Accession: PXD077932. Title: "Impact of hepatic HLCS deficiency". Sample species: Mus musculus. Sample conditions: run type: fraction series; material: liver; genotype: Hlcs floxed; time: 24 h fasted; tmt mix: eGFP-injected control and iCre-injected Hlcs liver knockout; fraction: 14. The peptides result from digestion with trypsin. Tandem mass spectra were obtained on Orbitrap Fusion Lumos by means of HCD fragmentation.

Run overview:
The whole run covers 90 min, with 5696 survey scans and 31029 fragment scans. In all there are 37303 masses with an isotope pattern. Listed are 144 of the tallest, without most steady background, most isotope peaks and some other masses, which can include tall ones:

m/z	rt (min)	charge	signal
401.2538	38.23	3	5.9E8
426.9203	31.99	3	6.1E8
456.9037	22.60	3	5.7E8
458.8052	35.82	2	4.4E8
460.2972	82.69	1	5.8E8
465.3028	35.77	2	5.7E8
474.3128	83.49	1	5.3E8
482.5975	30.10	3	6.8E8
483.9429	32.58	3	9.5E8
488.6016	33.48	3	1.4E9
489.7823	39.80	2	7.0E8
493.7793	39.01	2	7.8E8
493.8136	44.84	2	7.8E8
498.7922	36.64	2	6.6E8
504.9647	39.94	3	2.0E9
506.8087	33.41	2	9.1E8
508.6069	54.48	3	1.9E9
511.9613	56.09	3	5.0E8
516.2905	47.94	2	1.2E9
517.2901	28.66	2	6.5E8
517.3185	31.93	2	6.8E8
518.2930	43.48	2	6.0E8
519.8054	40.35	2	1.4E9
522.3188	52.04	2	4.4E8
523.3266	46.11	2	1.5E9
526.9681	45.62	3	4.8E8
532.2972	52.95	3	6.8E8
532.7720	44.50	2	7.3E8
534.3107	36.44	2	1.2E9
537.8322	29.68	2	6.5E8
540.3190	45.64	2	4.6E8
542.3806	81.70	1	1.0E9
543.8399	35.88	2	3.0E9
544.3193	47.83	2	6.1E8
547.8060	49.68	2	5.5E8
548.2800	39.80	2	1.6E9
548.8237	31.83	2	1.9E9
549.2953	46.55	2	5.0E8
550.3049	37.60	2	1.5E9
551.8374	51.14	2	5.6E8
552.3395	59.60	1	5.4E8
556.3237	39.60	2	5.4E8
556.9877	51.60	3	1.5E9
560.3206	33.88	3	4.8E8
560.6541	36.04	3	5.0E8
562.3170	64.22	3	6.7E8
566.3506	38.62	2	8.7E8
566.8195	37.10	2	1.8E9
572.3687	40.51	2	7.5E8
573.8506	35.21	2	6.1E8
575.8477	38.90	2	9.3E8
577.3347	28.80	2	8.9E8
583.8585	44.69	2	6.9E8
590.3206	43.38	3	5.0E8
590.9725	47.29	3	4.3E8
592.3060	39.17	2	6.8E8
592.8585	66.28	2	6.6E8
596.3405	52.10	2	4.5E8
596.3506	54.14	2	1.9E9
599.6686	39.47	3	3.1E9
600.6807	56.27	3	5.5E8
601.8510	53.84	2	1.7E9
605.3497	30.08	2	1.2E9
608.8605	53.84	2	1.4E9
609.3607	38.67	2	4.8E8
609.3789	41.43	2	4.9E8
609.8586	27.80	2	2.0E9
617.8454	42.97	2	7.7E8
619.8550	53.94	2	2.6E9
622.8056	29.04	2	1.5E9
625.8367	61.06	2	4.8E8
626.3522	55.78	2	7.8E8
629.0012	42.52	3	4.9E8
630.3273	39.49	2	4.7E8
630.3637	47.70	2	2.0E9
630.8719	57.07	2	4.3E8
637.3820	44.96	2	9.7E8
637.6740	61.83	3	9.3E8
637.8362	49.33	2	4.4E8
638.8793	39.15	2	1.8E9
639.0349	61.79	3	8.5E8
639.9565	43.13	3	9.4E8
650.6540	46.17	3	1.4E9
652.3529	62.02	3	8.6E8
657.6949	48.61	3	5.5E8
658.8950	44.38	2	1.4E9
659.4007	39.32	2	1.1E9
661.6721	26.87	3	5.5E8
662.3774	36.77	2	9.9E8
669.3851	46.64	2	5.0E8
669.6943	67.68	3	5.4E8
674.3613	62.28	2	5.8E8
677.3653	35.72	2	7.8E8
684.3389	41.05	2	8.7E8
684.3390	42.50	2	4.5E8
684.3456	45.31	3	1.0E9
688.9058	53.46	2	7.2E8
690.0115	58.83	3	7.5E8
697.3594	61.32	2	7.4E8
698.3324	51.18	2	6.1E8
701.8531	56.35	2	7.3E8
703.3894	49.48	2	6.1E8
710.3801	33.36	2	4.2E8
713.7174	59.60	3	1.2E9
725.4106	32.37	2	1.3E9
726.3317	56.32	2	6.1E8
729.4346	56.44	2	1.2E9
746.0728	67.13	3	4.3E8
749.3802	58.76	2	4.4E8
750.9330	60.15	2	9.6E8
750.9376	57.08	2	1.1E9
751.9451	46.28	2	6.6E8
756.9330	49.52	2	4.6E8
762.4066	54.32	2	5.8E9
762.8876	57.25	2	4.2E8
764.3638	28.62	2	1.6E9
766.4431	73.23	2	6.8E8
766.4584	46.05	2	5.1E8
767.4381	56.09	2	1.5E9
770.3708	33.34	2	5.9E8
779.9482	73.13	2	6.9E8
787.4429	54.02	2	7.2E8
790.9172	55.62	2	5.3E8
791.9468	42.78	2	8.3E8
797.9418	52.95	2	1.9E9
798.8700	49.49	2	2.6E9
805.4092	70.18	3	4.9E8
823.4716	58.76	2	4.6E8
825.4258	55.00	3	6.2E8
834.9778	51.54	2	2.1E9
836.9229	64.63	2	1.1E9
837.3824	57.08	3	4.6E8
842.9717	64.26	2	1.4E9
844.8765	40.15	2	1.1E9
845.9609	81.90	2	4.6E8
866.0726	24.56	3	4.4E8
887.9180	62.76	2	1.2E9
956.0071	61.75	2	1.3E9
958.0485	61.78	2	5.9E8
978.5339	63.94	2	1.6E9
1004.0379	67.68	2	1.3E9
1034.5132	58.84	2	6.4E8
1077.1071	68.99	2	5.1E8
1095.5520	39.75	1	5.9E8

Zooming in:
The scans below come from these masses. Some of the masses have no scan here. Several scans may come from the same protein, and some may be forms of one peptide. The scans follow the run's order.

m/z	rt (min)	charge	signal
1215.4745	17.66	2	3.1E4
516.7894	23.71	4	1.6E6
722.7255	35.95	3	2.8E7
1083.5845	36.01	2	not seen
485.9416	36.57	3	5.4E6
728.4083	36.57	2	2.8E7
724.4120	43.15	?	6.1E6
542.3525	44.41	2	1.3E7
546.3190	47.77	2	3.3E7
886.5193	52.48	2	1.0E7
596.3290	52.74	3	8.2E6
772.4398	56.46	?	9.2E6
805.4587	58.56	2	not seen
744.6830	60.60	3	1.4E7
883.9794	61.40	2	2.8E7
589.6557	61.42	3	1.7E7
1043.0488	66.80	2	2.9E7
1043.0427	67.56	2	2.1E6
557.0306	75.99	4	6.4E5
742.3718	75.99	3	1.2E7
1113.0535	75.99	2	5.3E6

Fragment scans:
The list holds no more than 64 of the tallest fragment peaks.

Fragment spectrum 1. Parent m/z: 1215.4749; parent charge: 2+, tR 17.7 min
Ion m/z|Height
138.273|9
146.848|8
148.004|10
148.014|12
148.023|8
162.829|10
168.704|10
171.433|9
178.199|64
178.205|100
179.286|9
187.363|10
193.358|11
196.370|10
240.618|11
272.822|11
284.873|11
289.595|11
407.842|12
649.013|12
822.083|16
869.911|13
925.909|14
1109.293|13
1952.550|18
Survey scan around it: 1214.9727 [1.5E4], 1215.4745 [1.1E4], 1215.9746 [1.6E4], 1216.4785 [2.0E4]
Identified fragments: no assignments
Candidate: none found

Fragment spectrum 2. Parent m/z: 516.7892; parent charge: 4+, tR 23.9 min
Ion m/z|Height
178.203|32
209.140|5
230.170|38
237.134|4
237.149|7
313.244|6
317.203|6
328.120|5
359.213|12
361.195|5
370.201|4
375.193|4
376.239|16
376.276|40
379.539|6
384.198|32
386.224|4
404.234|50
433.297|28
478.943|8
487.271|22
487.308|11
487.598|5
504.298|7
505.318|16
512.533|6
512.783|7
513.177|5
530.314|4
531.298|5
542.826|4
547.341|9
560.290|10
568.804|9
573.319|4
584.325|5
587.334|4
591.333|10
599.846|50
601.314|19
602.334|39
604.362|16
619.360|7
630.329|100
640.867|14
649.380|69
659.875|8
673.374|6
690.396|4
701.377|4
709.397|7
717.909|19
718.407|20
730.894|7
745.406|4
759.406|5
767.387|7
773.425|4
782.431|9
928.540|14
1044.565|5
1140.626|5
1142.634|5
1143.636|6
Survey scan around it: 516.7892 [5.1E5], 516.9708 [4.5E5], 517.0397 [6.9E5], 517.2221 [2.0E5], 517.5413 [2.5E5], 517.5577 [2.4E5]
Identified fragments: 376.276 -> y1, 433.297 -> y2, 547.341 -> y3, 604.362 -> y4, 718.407 -> y5, 928.540 -> y7, 542.826 -> y8++, 599.846 -> y9++, 649.380 -> y10++, 717.909 -> y11++, 478.943 -> y11+++, 782.431 -> y12++, 317.203 -> b1, 404.234 -> b2, 630.329 -> b4, 767.387 -> b5, 384.198 -> b5++, 568.804 -> b8++, 379.539 -> b8+++, 730.894 -> b11++, 487.598 -> b11+++, 759.406 -> b12++, 530.314 -> y3-NH3, 587.334 -> y4-NH3, 701.377 -> y5-NH3, 591.333 -> y9-NH3++, 640.867 -> y10-NH3++, 709.397 -> y11-NH3++, 773.425 -> y12-H2O++, 386.224 -> b2-H2O, 375.193 -> b5-H2O++, 560.290 -> b8-NH3++, 376.239 -> a2, 602.334 -> a4, 512.533 -> precursor-NH3++++, 209.140 -> int. HV-CO, 237.134 -> int. HV, 230.170 -> cleaved tag, 512.783 -> precursor-NH3++++ iso1
Candidate: [+229.1629]-SSPEHVNRPINGNGK[+229.1629], 99%
Source protein: Glutathione S-transferase P 1 (Gstp1, P19157) (or a close relative)

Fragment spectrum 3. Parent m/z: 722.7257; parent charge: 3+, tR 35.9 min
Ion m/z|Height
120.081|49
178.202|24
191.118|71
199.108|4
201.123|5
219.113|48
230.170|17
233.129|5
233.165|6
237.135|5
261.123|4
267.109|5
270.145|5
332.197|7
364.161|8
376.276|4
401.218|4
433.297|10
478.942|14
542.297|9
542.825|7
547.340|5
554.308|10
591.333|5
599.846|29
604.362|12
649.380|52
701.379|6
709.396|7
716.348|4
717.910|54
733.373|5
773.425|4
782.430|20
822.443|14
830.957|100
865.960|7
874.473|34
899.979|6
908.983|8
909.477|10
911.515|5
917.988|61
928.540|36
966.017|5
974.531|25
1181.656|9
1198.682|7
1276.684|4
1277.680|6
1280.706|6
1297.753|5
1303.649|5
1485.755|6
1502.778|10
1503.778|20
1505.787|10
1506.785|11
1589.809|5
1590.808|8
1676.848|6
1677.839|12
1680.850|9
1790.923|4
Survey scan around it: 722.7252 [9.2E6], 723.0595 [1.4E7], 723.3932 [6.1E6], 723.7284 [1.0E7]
Relative to scan 2, the neutral mass is about 102.03 Da heavier. Recurring here: that scan's y3, y4, y7, y8++, y9++, y10++, y11++ and y12++.
Identified fragments: 376.276 -> y1, 433.297 -> y2, 547.340 -> y3, 604.362 -> y4, 928.540 -> y7, 542.825 -> y8++, 1198.682 -> y9, 599.846 -> y9++, 1297.753 -> y10, 649.380 -> y10++, 717.910 -> y11++, 782.430 -> y12++, 830.957 -> y13++, 874.473 -> y14++, 917.988 -> y15++, 974.531 -> y16++, 219.113 -> b2, 332.197 -> b3, 701.379 -> y5-NH3, 911.515 -> y7-NH3, 1181.656 -> y9-NH3, 591.333 -> y9-NH3++, 709.396 -> y11-NH3++, 773.425 -> y12-H2O++, 822.443 -> y13-NH3++, 865.960 -> y14-NH3++, 908.983 -> y15-H2O++, 909.477 -> y15-NH3++, 966.017 -> y16-NH3++, 401.218 -> b4-H2O, 191.118 -> a2, 201.123 -> int. LS, 237.135 -> int. HV, 267.109 -> int. EH, 364.161 -> int. PEH, 733.373 -> int. PEHVNR, 120.081 -> immonium F, 230.170 -> cleaved tag
Candidate: AFLSSPEHVNRPINGNGK[+229.1629], 99%
Source protein: Glutathione S-transferase P 1 (Gstp1, P19157) (or a close relative)

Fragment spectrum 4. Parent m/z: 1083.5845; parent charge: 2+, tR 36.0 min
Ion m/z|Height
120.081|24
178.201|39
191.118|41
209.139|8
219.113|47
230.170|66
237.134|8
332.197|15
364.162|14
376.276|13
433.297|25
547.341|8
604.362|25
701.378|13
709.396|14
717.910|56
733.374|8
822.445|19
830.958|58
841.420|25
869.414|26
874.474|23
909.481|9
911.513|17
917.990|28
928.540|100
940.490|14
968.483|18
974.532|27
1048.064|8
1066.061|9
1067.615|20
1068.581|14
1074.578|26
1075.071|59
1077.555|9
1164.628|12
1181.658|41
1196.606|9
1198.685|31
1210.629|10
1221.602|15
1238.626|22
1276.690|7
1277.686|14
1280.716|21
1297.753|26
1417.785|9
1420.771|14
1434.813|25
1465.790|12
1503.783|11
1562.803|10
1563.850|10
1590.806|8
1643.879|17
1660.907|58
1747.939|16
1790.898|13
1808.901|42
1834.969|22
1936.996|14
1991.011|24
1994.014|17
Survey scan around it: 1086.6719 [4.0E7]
Same neutral mass as scan 3, in a different charge state and at about the same time. Shared peaks include scan 3's y7, y9, y10, y11++, y13++, y14++, y15++ and y16++.
Identified fragments: 376.276 -> y1, 433.297 -> y2, 547.341 -> y3, 604.362 -> y4, 928.540 -> y7, 1198.685 -> y9, 1297.753 -> y10, 1434.813 -> y11, 717.910 -> y11++, 1563.850 -> y12, 1660.907 -> y13, 830.958 -> y13++, 1747.939 -> y14, 874.474 -> y14++, 1834.969 -> y15, 917.990 -> y15++, 974.532 -> y16++, 1048.064 -> y17++, 219.113 -> b2, 332.197 -> b3, 869.414 -> b8, 968.483 -> b9, 1238.626 -> b11, 1562.803 -> b14, 1790.898 -> b17, 701.378 -> y5-NH3, 911.513 -> y7-NH3, 1067.615 -> y8-NH3, 1181.658 -> y9-NH3, 1280.716 -> y10-NH3, 1417.785 -> y11-NH3, 709.396 -> y11-NH3++, 1643.879 -> y13-NH3, 822.445 -> y13-NH3++, 909.481 -> y15-NH3++, 1221.602 -> b11-NH3, 191.118 -> a2, 841.420 -> a8, 940.490 -> a9, 1210.629 -> a11, 1074.578 -> precursor-H2O++, 1075.071 -> precursor-NH3++, 209.139 -> int. HV-CO, 237.134 -> int. HV, 364.162 -> int. PEH, 733.374 -> int. PEHVNR, 120.081 -> immonium F, 230.170 -> cleaved tag
Candidate: AFLSSPEHVNRPINGNGK[+229.1629], 99%
Source protein: Glutathione S-transferase P 1 (Gstp1, P19157) (or a close relative)

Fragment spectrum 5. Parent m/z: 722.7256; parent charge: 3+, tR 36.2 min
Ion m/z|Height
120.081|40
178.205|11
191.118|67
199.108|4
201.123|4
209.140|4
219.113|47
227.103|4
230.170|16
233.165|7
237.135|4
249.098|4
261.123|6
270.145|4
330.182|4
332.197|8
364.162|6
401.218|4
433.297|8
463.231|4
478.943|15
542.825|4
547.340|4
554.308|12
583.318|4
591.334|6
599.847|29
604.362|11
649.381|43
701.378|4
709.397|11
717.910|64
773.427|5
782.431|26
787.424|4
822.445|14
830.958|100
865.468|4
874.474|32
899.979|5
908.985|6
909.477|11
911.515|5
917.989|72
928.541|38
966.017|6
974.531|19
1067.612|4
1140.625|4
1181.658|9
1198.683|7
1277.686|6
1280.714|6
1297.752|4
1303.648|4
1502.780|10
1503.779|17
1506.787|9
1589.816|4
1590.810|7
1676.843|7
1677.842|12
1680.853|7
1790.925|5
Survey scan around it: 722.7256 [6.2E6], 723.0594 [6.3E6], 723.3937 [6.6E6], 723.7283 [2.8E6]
Same precursor as scan 3 and at about the same time. The peaks in common include scan 3's y10, y10++, y11++, y12++, y13++, y14++, y15++ and y16++.
Identified fragments: 433.297 -> y2, 547.340 -> y3, 604.362 -> y4, 928.541 -> y7, 542.825 -> y8++, 1198.683 -> y9, 599.847 -> y9++, 1297.752 -> y10, 649.381 -> y10++, 717.910 -> y11++, 782.431 -> y12++, 830.958 -> y13++, 874.474 -> y14++, 917.989 -> y15++, 974.531 -> y16++, 219.113 -> b2, 332.197 -> b3, 701.378 -> y5-NH3, 911.515 -> y7-NH3, 1067.612 -> y8-NH3, 1181.658 -> y9-NH3, 591.334 -> y9-NH3++, 709.397 -> y11-NH3++, 773.427 -> y12-H2O++, 822.445 -> y13-NH3++, 865.468 -> y14-H2O++, 908.985 -> y15-H2O++, 909.477 -> y15-NH3++, 966.017 -> y16-NH3++, 401.218 -> b4-H2O, 191.118 -> a2, 199.108 -> int. PE-CO, 201.123 -> int. LS, 209.140 -> int. HV-CO, 227.103 -> int. PE, 237.135 -> int. HV, 364.162 -> int. PEH, 463.231 -> int. PEHV, 120.081 -> immonium F, 230.170 -> cleaved tag
Candidate: AFLSSPEHVNRPINGNGK[+229.1629], 99%
Source protein: Glutathione S-transferase P 1 (Gstp1, P19157) (or a close relative)

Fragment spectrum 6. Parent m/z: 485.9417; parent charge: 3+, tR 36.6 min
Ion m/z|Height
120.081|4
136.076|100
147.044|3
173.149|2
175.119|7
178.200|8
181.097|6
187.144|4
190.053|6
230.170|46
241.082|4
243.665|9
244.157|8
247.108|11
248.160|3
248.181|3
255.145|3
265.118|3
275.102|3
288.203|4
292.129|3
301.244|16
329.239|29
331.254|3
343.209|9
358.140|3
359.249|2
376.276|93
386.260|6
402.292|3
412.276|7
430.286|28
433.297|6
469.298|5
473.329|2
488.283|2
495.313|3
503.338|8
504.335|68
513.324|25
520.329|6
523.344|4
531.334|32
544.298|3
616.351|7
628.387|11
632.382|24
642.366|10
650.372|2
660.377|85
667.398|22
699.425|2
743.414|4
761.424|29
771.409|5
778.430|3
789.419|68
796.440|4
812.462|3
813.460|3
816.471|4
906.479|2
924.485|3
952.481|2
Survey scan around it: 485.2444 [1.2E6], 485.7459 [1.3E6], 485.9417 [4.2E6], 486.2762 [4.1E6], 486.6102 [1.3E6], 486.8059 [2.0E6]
Identified fragments: 376.276 -> y1, 504.335 -> y2, 667.398 -> y3, 796.440 -> y4, 329.239 -> b1, 430.286 -> b2, 531.334 -> b3, 660.377 -> b4, 789.419 -> b5, 952.481 -> b6, 359.249 -> y1-NH3, 244.157 -> y2-NH3++, 650.372 -> y3-NH3, 778.430 -> y4-H2O, 412.276 -> b2-H2O, 513.324 -> b3-H2O, 642.366 -> b4-H2O, 771.409 -> b5-H2O, 301.244 -> a1, 402.292 -> a2, 503.338 -> a3, 632.382 -> a4, 761.424 -> a5, 924.485 -> a6, 292.129 -> int. YQ, 136.076 -> immonium Y, 230.170 -> cleaved tag
Candidate: [+229.1629]-VTTEEYQK[+229.1629], 99%
Source protein: MICOS complex subunit Mic19 (Chchd3, Q9CRB9)

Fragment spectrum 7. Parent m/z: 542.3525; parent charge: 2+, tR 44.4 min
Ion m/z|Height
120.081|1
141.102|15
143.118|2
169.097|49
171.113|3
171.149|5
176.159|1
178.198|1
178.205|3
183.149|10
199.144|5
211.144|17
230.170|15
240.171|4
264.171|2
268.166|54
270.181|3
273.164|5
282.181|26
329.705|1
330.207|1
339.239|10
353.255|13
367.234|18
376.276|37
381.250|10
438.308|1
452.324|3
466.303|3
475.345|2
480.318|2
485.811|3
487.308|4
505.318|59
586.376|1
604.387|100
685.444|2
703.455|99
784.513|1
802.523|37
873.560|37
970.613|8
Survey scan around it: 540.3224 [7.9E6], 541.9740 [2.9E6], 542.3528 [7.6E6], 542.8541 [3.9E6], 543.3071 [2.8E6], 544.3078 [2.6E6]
Identified fragments: 376.276 -> y1, 505.318 -> y2, 604.387 -> y3, 703.455 -> y4, 802.523 -> y5, 873.560 -> y6, 970.613 -> y7, 485.811 -> y7++, 211.144 -> b2, 282.181 -> b3, 381.250 -> b4, 480.318 -> b5, 487.308 -> y2-H2O, 586.376 -> y3-H2O, 685.444 -> y4-H2O, 784.513 -> y5-H2O, 264.171 -> b3-H2O, 183.149 -> a2, 353.255 -> a4, 452.324 -> a5, 141.102 -> int. PA-CO, 143.118 -> int. AV-CO, 169.097 -> int. PA, 171.113 -> int. AV, 171.149 -> int. VV-CO, 199.144 -> int. VV, 268.166 -> int. PAV, 270.181 -> int. AVV, 367.234 -> int. PAVV, 466.303 -> int. PAVVV, 230.170 -> cleaved tag
Candidate: IPAVVVEK[+229.1629], 99%
Source protein: Cytoplasmic dynein 1 light intermediate chain 1 (Dync1li1, Q8R1Q8)

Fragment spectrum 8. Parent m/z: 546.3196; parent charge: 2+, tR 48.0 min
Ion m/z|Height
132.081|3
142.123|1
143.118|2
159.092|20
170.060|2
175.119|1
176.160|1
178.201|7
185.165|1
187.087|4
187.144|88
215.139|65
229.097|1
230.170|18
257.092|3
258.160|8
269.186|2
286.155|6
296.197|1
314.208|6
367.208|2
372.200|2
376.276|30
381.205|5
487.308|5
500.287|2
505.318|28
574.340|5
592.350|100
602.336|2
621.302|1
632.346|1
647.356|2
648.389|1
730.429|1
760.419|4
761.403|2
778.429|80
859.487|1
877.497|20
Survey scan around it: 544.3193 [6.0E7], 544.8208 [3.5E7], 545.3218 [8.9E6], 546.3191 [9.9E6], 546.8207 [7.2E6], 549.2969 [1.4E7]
Identified fragments: 376.276 -> y1, 505.318 -> y2, 592.350 -> y3, 778.429 -> y4, 877.497 -> y5, 215.139 -> b2, 314.208 -> b3, 500.287 -> b4, 487.308 -> y2-H2O, 574.340 -> y3-H2O, 760.419 -> y4-H2O, 761.403 -> y4-NH3, 381.205 -> y4-NH3++, 859.487 -> y5-H2O, 296.197 -> b3-H2O, 187.144 -> a2, 258.160 -> int. VW-CO, 286.155 -> int. VW, 159.092 -> immonium W, 230.170 -> cleaved tag
Candidate: TLVWSEK[+229.1629], 99%
Source protein: Leukotriene A-4 hydrolase (Lta4h, P24527)

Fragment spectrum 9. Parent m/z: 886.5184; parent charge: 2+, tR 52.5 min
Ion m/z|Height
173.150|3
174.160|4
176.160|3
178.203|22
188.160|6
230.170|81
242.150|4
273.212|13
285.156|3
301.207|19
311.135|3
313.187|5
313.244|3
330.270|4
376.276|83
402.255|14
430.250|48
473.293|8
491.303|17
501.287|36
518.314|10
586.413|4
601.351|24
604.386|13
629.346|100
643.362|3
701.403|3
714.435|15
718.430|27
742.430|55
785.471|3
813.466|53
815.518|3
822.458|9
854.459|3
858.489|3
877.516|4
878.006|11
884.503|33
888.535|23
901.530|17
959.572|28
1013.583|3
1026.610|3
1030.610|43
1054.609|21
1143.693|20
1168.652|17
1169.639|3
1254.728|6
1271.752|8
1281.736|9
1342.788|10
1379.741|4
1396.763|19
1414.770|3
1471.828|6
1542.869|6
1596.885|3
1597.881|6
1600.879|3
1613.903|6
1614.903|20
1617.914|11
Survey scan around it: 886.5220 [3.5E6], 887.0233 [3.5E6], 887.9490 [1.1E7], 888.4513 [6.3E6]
Identified fragments: 376.276 -> y1, 491.303 -> y2, 604.386 -> y3, 718.430 -> y4, 888.535 -> y5, 959.572 -> y6, 1030.610 -> y7, 1143.693 -> y8, 1271.752 -> y9, 1342.788 -> y10, 1471.828 -> y11, 301.207 -> b1, 430.250 -> b2, 501.287 -> b3, 629.346 -> b4, 742.430 -> b5, 813.466 -> b6, 884.503 -> b7, 1054.609 -> b8, 1168.652 -> b9, 1281.736 -> b10, 1396.763 -> b11, 701.403 -> y4-NH3, 1013.583 -> y7-NH3, 1254.728 -> y9-NH3, 1379.741 -> b11-NH3, 273.212 -> a1, 402.255 -> a2, 473.293 -> a3, 601.351 -> a4, 714.435 -> a5, 785.471 -> a6, 1026.610 -> a8, 877.516 -> precursor-H2O++, 878.006 -> precursor-NH3++, 242.150 -> int. QI, 285.156 -> int. K[+42.0106]N, 313.187 -> int. AQI, 230.170 -> cleaved tag
Candidate: [+229.1629]-AEAQIAAK[+42.0106]NLDK[+229.1629], 90%
Source protein: Aspartate aminotransferase, mitochondrial (Got2, P05202)

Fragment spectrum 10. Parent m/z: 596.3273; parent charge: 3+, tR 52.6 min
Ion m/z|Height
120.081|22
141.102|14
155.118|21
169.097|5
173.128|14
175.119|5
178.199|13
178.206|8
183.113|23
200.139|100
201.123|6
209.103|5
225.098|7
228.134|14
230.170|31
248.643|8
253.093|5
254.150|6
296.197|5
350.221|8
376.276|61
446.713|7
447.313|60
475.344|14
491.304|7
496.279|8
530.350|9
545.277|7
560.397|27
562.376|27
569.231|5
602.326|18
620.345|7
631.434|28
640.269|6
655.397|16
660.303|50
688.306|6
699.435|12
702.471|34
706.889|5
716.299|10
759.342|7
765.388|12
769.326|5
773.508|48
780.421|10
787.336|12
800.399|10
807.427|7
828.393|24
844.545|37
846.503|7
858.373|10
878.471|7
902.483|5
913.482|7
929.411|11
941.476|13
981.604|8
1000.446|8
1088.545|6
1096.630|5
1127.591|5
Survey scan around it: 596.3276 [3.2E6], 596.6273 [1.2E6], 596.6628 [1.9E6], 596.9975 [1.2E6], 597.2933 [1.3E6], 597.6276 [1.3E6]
Identified fragments: 376.276 -> y1, 475.344 -> y2, 562.376 -> y3, 699.435 -> y4, 350.221 -> y4++, 846.503 -> y5, 545.277 -> b3, 660.303 -> b4, 828.393 -> b6, 941.476 -> b7, 1088.545 -> b8, 800.399 -> a6, 913.482 -> a7, 120.081 -> immonium F, 230.170 -> cleaved tag
Candidate: [+229.1629]-ADEDPALFHSVK[+229.1629], 99%
Source protein: Phosphatidylinositol transfer protein beta isoform (Pitpnb, P53811)

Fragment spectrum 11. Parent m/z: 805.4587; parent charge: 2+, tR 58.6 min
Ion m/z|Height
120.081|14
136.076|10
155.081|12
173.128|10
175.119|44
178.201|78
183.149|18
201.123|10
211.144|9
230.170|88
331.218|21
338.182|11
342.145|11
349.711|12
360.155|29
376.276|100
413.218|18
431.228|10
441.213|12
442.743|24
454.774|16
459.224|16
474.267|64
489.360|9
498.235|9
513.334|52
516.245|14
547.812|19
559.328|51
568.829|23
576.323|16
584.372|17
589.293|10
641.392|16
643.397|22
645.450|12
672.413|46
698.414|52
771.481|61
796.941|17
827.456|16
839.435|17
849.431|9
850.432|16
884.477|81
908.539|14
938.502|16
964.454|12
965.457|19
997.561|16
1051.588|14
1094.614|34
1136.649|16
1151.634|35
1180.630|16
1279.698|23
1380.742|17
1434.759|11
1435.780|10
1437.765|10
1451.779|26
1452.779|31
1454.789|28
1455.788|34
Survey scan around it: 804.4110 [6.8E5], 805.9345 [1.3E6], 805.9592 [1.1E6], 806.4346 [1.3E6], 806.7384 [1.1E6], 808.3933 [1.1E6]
Identified fragments: 175.119 -> y1, 474.267 -> y4, 589.293 -> y5, 839.435 -> y7, 938.502 -> y8, 1051.588 -> y9, 1180.630 -> y10, 1279.698 -> y11, 331.218 -> b1, 559.328 -> b3, 672.413 -> b4, 771.481 -> b5, 908.539 -> b6, 454.774 -> b6++, 1136.649 -> b8, 568.829 -> b8++, 796.941 -> precursor-NH3++, 230.170 -> cleaved tag
Candidate: [+229.1629]-TVEIVHIDIADR, 99%
Source protein: Phosphatidylinositol transfer protein beta isoform (Pitpnb, P53811)

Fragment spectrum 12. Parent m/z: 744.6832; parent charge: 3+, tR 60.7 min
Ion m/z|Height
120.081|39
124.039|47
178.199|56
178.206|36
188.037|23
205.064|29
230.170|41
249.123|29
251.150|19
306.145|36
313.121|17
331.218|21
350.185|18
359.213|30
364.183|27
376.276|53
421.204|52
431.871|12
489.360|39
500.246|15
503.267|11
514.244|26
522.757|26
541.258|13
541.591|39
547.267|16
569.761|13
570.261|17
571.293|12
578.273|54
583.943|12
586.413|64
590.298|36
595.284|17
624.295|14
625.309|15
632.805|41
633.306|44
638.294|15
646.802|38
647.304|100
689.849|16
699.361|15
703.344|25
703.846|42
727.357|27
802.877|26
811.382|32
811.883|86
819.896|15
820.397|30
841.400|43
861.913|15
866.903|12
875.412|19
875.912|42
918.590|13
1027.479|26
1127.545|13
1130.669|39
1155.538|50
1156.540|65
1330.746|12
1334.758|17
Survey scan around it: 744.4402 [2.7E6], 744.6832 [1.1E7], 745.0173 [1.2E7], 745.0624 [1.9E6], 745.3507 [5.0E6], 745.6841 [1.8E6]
Identified fragments: 313.121 -> y2, 359.213 -> b1, 503.267 -> b3, 590.298 -> b4, 727.357 -> b5, 364.183 -> b5++, 841.400 -> b6, 421.204 -> b6++, 1027.479 -> b7, 514.244 -> b7++, 1155.538 -> b8, 578.273 -> b8++, 646.802 -> b9++, 703.344 -> b10++, 811.382 -> b12++, 875.412 -> b13++, 249.123 -> y2-CH4SO, 306.145 -> y3-CH4SO, 569.761 -> b8-NH3++, 638.294 -> b9-NH3++, 866.903 -> b13-NH3++, 331.218 -> a1, 699.361 -> a5, 1127.545 -> a8, 120.081 -> immonium F, 230.170 -> cleaved tag, 570.261 -> b8-NH3++ iso1, 703.846 -> b10++ iso1, 1156.540 -> b8 iso1
Candidate: [+229.1629]-EGSSHNWQHITDQIGM[+15.9949]F, 99%
Source protein: Aspartate aminotransferase, mitochondrial (Got2, P05202)

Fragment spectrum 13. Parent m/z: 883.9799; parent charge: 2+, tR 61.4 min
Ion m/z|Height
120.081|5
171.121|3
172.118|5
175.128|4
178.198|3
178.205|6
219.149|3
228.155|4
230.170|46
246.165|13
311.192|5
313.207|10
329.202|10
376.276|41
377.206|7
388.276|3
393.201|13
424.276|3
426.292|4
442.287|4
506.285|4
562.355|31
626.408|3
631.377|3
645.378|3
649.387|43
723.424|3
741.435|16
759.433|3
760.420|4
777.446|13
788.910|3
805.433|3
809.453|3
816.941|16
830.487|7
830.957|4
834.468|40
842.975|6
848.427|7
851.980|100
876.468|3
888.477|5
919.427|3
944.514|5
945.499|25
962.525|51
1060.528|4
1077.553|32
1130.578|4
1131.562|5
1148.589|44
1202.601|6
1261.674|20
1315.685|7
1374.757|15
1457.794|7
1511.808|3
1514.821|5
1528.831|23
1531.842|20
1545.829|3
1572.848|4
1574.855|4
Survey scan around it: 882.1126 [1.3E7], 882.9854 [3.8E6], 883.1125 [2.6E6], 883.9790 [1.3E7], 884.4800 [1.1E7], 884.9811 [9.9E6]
Identified fragments: 376.276 -> y1, 562.355 -> y2, 649.387 -> y3, 777.446 -> y4, 834.468 -> y5, 962.525 -> y6, 1077.553 -> y7, 1148.589 -> y8, 1261.674 -> y9, 1374.757 -> y10, 393.201 -> b1, 506.285 -> b2, 805.433 -> b5, 631.377 -> y3-H2O, 759.433 -> y4-H2O, 760.420 -> y4-NH3, 944.514 -> y6-H2O, 945.499 -> y6-NH3, 1060.528 -> y7-NH3, 1130.578 -> y8-H2O, 1131.562 -> y8-NH3, 230.170 -> cleaved tag
Candidate: [+229.1629]-M[+31.9898]LLADQGQSWK[+229.1629], 90%
Source protein: Glutathione S-transferase P 1 (Gstp1, P19157) (or a close relative)

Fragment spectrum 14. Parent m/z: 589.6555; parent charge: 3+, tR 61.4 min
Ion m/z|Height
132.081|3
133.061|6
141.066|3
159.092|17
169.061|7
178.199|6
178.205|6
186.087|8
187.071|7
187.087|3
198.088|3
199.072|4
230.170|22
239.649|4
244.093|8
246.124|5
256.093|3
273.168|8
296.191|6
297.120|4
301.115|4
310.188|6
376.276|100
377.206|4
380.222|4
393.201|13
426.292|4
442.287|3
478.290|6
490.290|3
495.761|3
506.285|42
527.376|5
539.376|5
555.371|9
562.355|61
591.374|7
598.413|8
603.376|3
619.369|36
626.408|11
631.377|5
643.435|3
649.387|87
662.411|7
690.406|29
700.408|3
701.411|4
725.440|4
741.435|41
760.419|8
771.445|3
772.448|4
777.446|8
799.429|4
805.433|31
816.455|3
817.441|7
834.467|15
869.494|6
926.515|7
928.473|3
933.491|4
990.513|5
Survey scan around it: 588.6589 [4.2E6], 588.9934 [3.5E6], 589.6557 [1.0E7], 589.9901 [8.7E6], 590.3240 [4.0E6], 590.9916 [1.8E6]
The same neutral mass as scan 13, in a different charge state and at about the same time. Recurring here: that scan's b1, b2, b5, y1, y2, y3, y4 and y5.
Identified fragments: 376.276 -> y1, 562.355 -> y2, 649.387 -> y3, 777.446 -> y4, 834.467 -> y5, 393.201 -> b1, 506.285 -> b2, 619.369 -> b3, 690.406 -> b4, 805.433 -> b5, 933.491 -> b6, 990.513 -> b7, 273.168 -> y2-NH3++, 631.377 -> y3-H2O, 760.419 -> y4-NH3, 380.222 -> y4-H2O++, 816.455 -> y5-H2O, 817.441 -> y5-NH3, 478.290 -> a2, 591.374 -> a3, 662.411 -> a4, 186.087 -> int. QG, 187.071 -> int. AD, 244.093 -> int. DQ, 301.115 -> int. DQG, 159.092 -> immonium W, 230.170 -> cleaved tag
Candidate: [+229.1629]-M[+31.9898]LLADQGQSWK[+229.1629], 90%
Source protein: Glutathione S-transferase P 1 (Gstp1, P19157) (or a close relative)

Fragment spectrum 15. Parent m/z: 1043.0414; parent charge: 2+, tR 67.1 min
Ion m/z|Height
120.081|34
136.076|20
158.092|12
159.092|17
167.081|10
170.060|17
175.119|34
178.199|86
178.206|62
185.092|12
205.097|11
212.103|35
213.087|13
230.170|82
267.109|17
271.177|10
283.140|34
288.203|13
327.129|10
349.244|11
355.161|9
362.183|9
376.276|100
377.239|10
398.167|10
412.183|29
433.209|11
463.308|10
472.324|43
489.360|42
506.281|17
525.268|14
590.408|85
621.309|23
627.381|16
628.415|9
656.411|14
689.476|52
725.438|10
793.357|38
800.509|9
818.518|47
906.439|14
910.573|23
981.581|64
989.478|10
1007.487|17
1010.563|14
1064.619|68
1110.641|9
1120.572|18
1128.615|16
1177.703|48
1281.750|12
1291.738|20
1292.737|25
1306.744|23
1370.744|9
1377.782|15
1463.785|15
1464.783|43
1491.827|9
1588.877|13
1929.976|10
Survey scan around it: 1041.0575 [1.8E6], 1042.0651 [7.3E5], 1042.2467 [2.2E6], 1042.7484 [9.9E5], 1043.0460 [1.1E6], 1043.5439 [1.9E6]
Identified fragments: 175.119 -> y1, 288.203 -> y2, 472.324 -> y4, 377.239 -> b1, 506.281 -> b2, 621.309 -> b3, 793.357 -> b5, 906.439 -> b6, 1007.487 -> b7, 1120.572 -> b8, 158.092 -> y1-NH3, 271.177 -> y2-NH3, 989.478 -> b7-H2O, 349.244 -> a1, 120.081 -> immonium F, 136.076 -> immonium Y, 230.170 -> cleaved tag
Candidate: [+229.1629]-FEDGDLTLYQSN[+0.9840]AILR, 95%
Source protein: Glutathione S-transferase P 1 (Gstp1, P19157) (or a close relative)

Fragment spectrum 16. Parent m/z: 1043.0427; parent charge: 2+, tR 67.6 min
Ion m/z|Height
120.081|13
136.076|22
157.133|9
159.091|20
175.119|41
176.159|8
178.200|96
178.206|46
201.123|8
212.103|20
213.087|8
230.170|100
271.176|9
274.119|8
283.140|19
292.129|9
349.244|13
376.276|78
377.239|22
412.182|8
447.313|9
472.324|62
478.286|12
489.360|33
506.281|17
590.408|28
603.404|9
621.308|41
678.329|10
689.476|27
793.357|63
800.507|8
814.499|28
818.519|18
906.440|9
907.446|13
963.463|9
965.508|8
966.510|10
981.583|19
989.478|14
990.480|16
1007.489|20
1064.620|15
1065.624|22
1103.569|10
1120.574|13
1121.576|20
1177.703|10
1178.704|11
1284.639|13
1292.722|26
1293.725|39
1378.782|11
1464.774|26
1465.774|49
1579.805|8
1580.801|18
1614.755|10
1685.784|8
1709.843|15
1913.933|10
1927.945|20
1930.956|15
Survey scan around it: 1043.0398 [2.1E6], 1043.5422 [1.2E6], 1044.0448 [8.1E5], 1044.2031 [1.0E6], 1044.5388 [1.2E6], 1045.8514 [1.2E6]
Same precursor as scan 15 and at about the same time. Shared peaks include that scan's b2, b3, b5, b6, b7, b8, y1 and y4.
Identified fragments: 175.119 -> y1, 472.324 -> y4, 965.508 -> y8, 1292.722 -> y11, 1464.774 -> y13, 1579.805 -> y14, 377.239 -> b1, 506.281 -> b2, 621.308 -> b3, 678.329 -> b4, 793.357 -> b5, 906.440 -> b6, 1007.489 -> b7, 1120.574 -> b8, 271.176 -> y2-NH3, 989.478 -> b7-H2O, 349.244 -> a1, 478.286 -> a2, 120.081 -> immonium F, 136.076 -> immonium Y, 230.170 -> cleaved tag, 990.480 -> b7-H2O iso1, 1293.725 -> y11 iso1
Candidate: [+229.1629]-FEDGDLTLYQSN[+0.9840]AILR, 98%
Source protein: Glutathione S-transferase P 1 (Gstp1, P19157) (or a close relative)

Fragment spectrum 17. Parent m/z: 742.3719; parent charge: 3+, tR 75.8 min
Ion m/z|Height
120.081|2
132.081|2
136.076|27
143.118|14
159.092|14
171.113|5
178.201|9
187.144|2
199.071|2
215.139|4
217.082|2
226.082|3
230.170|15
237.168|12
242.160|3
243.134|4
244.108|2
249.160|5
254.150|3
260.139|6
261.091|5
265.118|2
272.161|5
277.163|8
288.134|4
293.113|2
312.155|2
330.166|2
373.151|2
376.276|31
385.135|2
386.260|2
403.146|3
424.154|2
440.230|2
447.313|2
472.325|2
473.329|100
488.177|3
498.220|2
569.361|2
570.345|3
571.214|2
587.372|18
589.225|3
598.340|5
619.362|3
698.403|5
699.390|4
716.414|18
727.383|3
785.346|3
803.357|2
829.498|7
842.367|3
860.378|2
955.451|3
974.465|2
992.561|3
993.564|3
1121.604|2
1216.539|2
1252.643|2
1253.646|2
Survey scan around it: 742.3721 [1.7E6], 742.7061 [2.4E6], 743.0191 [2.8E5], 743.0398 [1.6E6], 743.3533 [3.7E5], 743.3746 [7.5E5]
Identified fragments: 376.276 -> y1, 473.329 -> y2, 237.168 -> y2++, 587.372 -> y3, 716.414 -> y4, 829.498 -> y5, 992.561 -> y6, 1121.604 -> y7, 1252.643 -> y8, 171.113 -> b2, 272.161 -> b3, 860.378 -> b8, 569.361 -> y3-H2O, 570.345 -> y3-NH3, 698.403 -> y4-H2O, 699.390 -> y4-NH3, 254.150 -> b3-H2O, 440.230 -> b4-H2O, 842.367 -> b8-H2O, 955.451 -> b9-H2O, 143.118 -> a2, 187.144 -> int. IT-CO, 199.071 -> int. DT-H2O, 215.139 -> int. IT, 217.082 -> int. DT, 243.134 -> int. LE, 244.108 -> int. WG, 260.139 -> int. TW-CO, 261.091 -> int. ME, 265.118 -> int. EY-CO, 288.134 -> int. TW, 293.113 -> int. EY, 312.155 -> int. DTL-H2O, 330.166 -> int. DTL, 373.151 -> int. WGE, 403.146 -> int. GEDT, 424.154 -> int. MEY, 488.177 -> int. WGED, 136.076 -> immonium Y, 159.092 -> immonium W, 230.170 -> cleaved tag, 993.564 -> y6 iso1, 1253.646 -> y8 iso1
Candidate: GITWGEDTLMEYLENPK[+229.1629], 99%
Source protein: Cytochrome c, somatic (Cycs, P62897)

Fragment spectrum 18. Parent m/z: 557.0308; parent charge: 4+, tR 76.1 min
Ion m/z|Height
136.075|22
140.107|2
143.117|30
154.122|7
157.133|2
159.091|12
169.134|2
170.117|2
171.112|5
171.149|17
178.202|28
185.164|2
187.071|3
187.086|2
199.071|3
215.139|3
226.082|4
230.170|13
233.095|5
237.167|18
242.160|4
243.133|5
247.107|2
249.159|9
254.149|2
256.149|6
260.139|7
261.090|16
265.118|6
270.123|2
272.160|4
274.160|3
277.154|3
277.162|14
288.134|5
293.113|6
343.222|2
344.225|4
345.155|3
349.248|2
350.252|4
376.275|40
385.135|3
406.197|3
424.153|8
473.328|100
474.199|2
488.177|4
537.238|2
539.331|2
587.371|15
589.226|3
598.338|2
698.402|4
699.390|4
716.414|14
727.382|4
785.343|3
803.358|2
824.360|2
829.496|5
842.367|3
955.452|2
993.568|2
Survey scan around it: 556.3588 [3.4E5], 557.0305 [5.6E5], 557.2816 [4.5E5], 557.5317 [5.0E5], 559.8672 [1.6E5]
The same neutral mass as scan 17, at another charge and at about the same time. Shared peaks include scan 17's b2, b3, y1, y2, y2++, y3, y4 and y5.
Identified fragments: 376.275 -> y1, 473.328 -> y2, 237.167 -> y2++, 587.371 -> y3, 716.414 -> y4, 829.496 -> y5, 171.112 -> b2, 272.160 -> b3, 698.402 -> y4-H2O, 699.390 -> y4-NH3, 254.149 -> b3-H2O, 842.367 -> b8-H2O, 955.452 -> b9-H2O, 143.117 -> a2, 187.071 -> int. GE, 215.139 -> int. IT, 233.095 -> int. ME-CO, 243.133 -> int. LE, 249.159 -> int. YL-CO, 260.139 -> int. TW-CO, 261.090 -> int. ME, 265.118 -> int. EY-CO, 270.123 -> int. TW-H2O, 277.154 -> int. YL, 288.134 -> int. TW, 293.113 -> int. EY, 345.155 -> int. TWG, 406.197 -> int. EYL, 424.153 -> int. MEY, 474.199 -> int. TWGE, 488.177 -> int. WGED, 537.238 -> int. LMEY, 136.075 -> immonium Y, 159.091 -> immonium W, 230.170 -> cleaved tag
Candidate: GITWGEDTLMEYLENPK[+229.1629], 90%
Source protein: Cytochrome c, somatic (Cycs, P62897)

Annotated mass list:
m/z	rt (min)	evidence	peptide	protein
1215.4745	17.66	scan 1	unlabelled	-
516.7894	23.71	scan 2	[+229.1629]-SSPEHVNRPINGNGK[+229.1629]	Gstp1 (or a close relative)
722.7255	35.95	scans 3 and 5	AFLSSPEHVNRPINGNGK[+229.1629]	Gstp1 (or a close relative)
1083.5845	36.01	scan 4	AFLSSPEHVNRPINGNGK[+229.1629]	Gstp1 (or a close relative)
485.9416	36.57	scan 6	[+229.1629]-VTTEEYQK[+229.1629]	Chchd3
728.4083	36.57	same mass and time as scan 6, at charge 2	[+229.1629]-VTTEEYQK[+229.1629]	Chchd3
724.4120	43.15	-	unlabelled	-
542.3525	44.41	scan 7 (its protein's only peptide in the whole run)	IPAVVVEK[+229.1629]	Dync1li1 (rests on one peptide)
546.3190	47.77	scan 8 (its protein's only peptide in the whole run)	TLVWSEK[+229.1629]	Lta4h (rests on one peptide)
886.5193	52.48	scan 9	[+229.1629]-AEAQIAAK[+42.0106]NLDK[+229.1629]	Got2
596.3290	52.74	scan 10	[+229.1629]-ADEDPALFHSVK[+229.1629]	Pitpnb
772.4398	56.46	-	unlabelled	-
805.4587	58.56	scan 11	[+229.1629]-TVEIVHIDIADR	Pitpnb
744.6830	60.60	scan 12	[+229.1629]-EGSSHNWQHITDQIGM[+15.9949]F	Got2
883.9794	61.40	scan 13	[+229.1629]-M[+31.9898]LLADQGQSWK[+229.1629]	Gstp1 (or a close relative)
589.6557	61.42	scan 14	[+229.1629]-M[+31.9898]LLADQGQSWK[+229.1629]	Gstp1 (or a close relative)
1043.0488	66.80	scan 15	[+229.1629]-FEDGDLTLYQSN[+0.9840]AILR	Gstp1 (or a close relative)
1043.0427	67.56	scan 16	[+229.1629]-FEDGDLTLYQSN[+0.9840]AILR	Gstp1 (or a close relative)
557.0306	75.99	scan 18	GITWGEDTLMEYLENPK[+229.1629]	Cycs
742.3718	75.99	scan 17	GITWGEDTLMEYLENPK[+229.1629]	Cycs
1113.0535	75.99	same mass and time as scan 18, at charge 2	GITWGEDTLMEYLENPK[+229.1629]	Cycs

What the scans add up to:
- Scans 2, 3, 4, 5, 13, 14, 15 and 16: 4 peptides of Glutathione S-transferase P 1 (Gstp1, P19157). These scans cover residues 20-30, 56-71 and 192-209 of its 210 residues. Each could also come from a close relative.
- Scans 9 and 12: 2 peptides of Aspartate aminotransferase, mitochondrial (Got2, P05202). These scans cover residues 83-94 and 365-381 of its 430 residues.
- Scans 10 and 11: 2 peptides of Phosphatidylinositol transfer protein beta isoform (Pitpnb, P53811). These scans cover residues 135-146 and 156-167 of its 271 residues.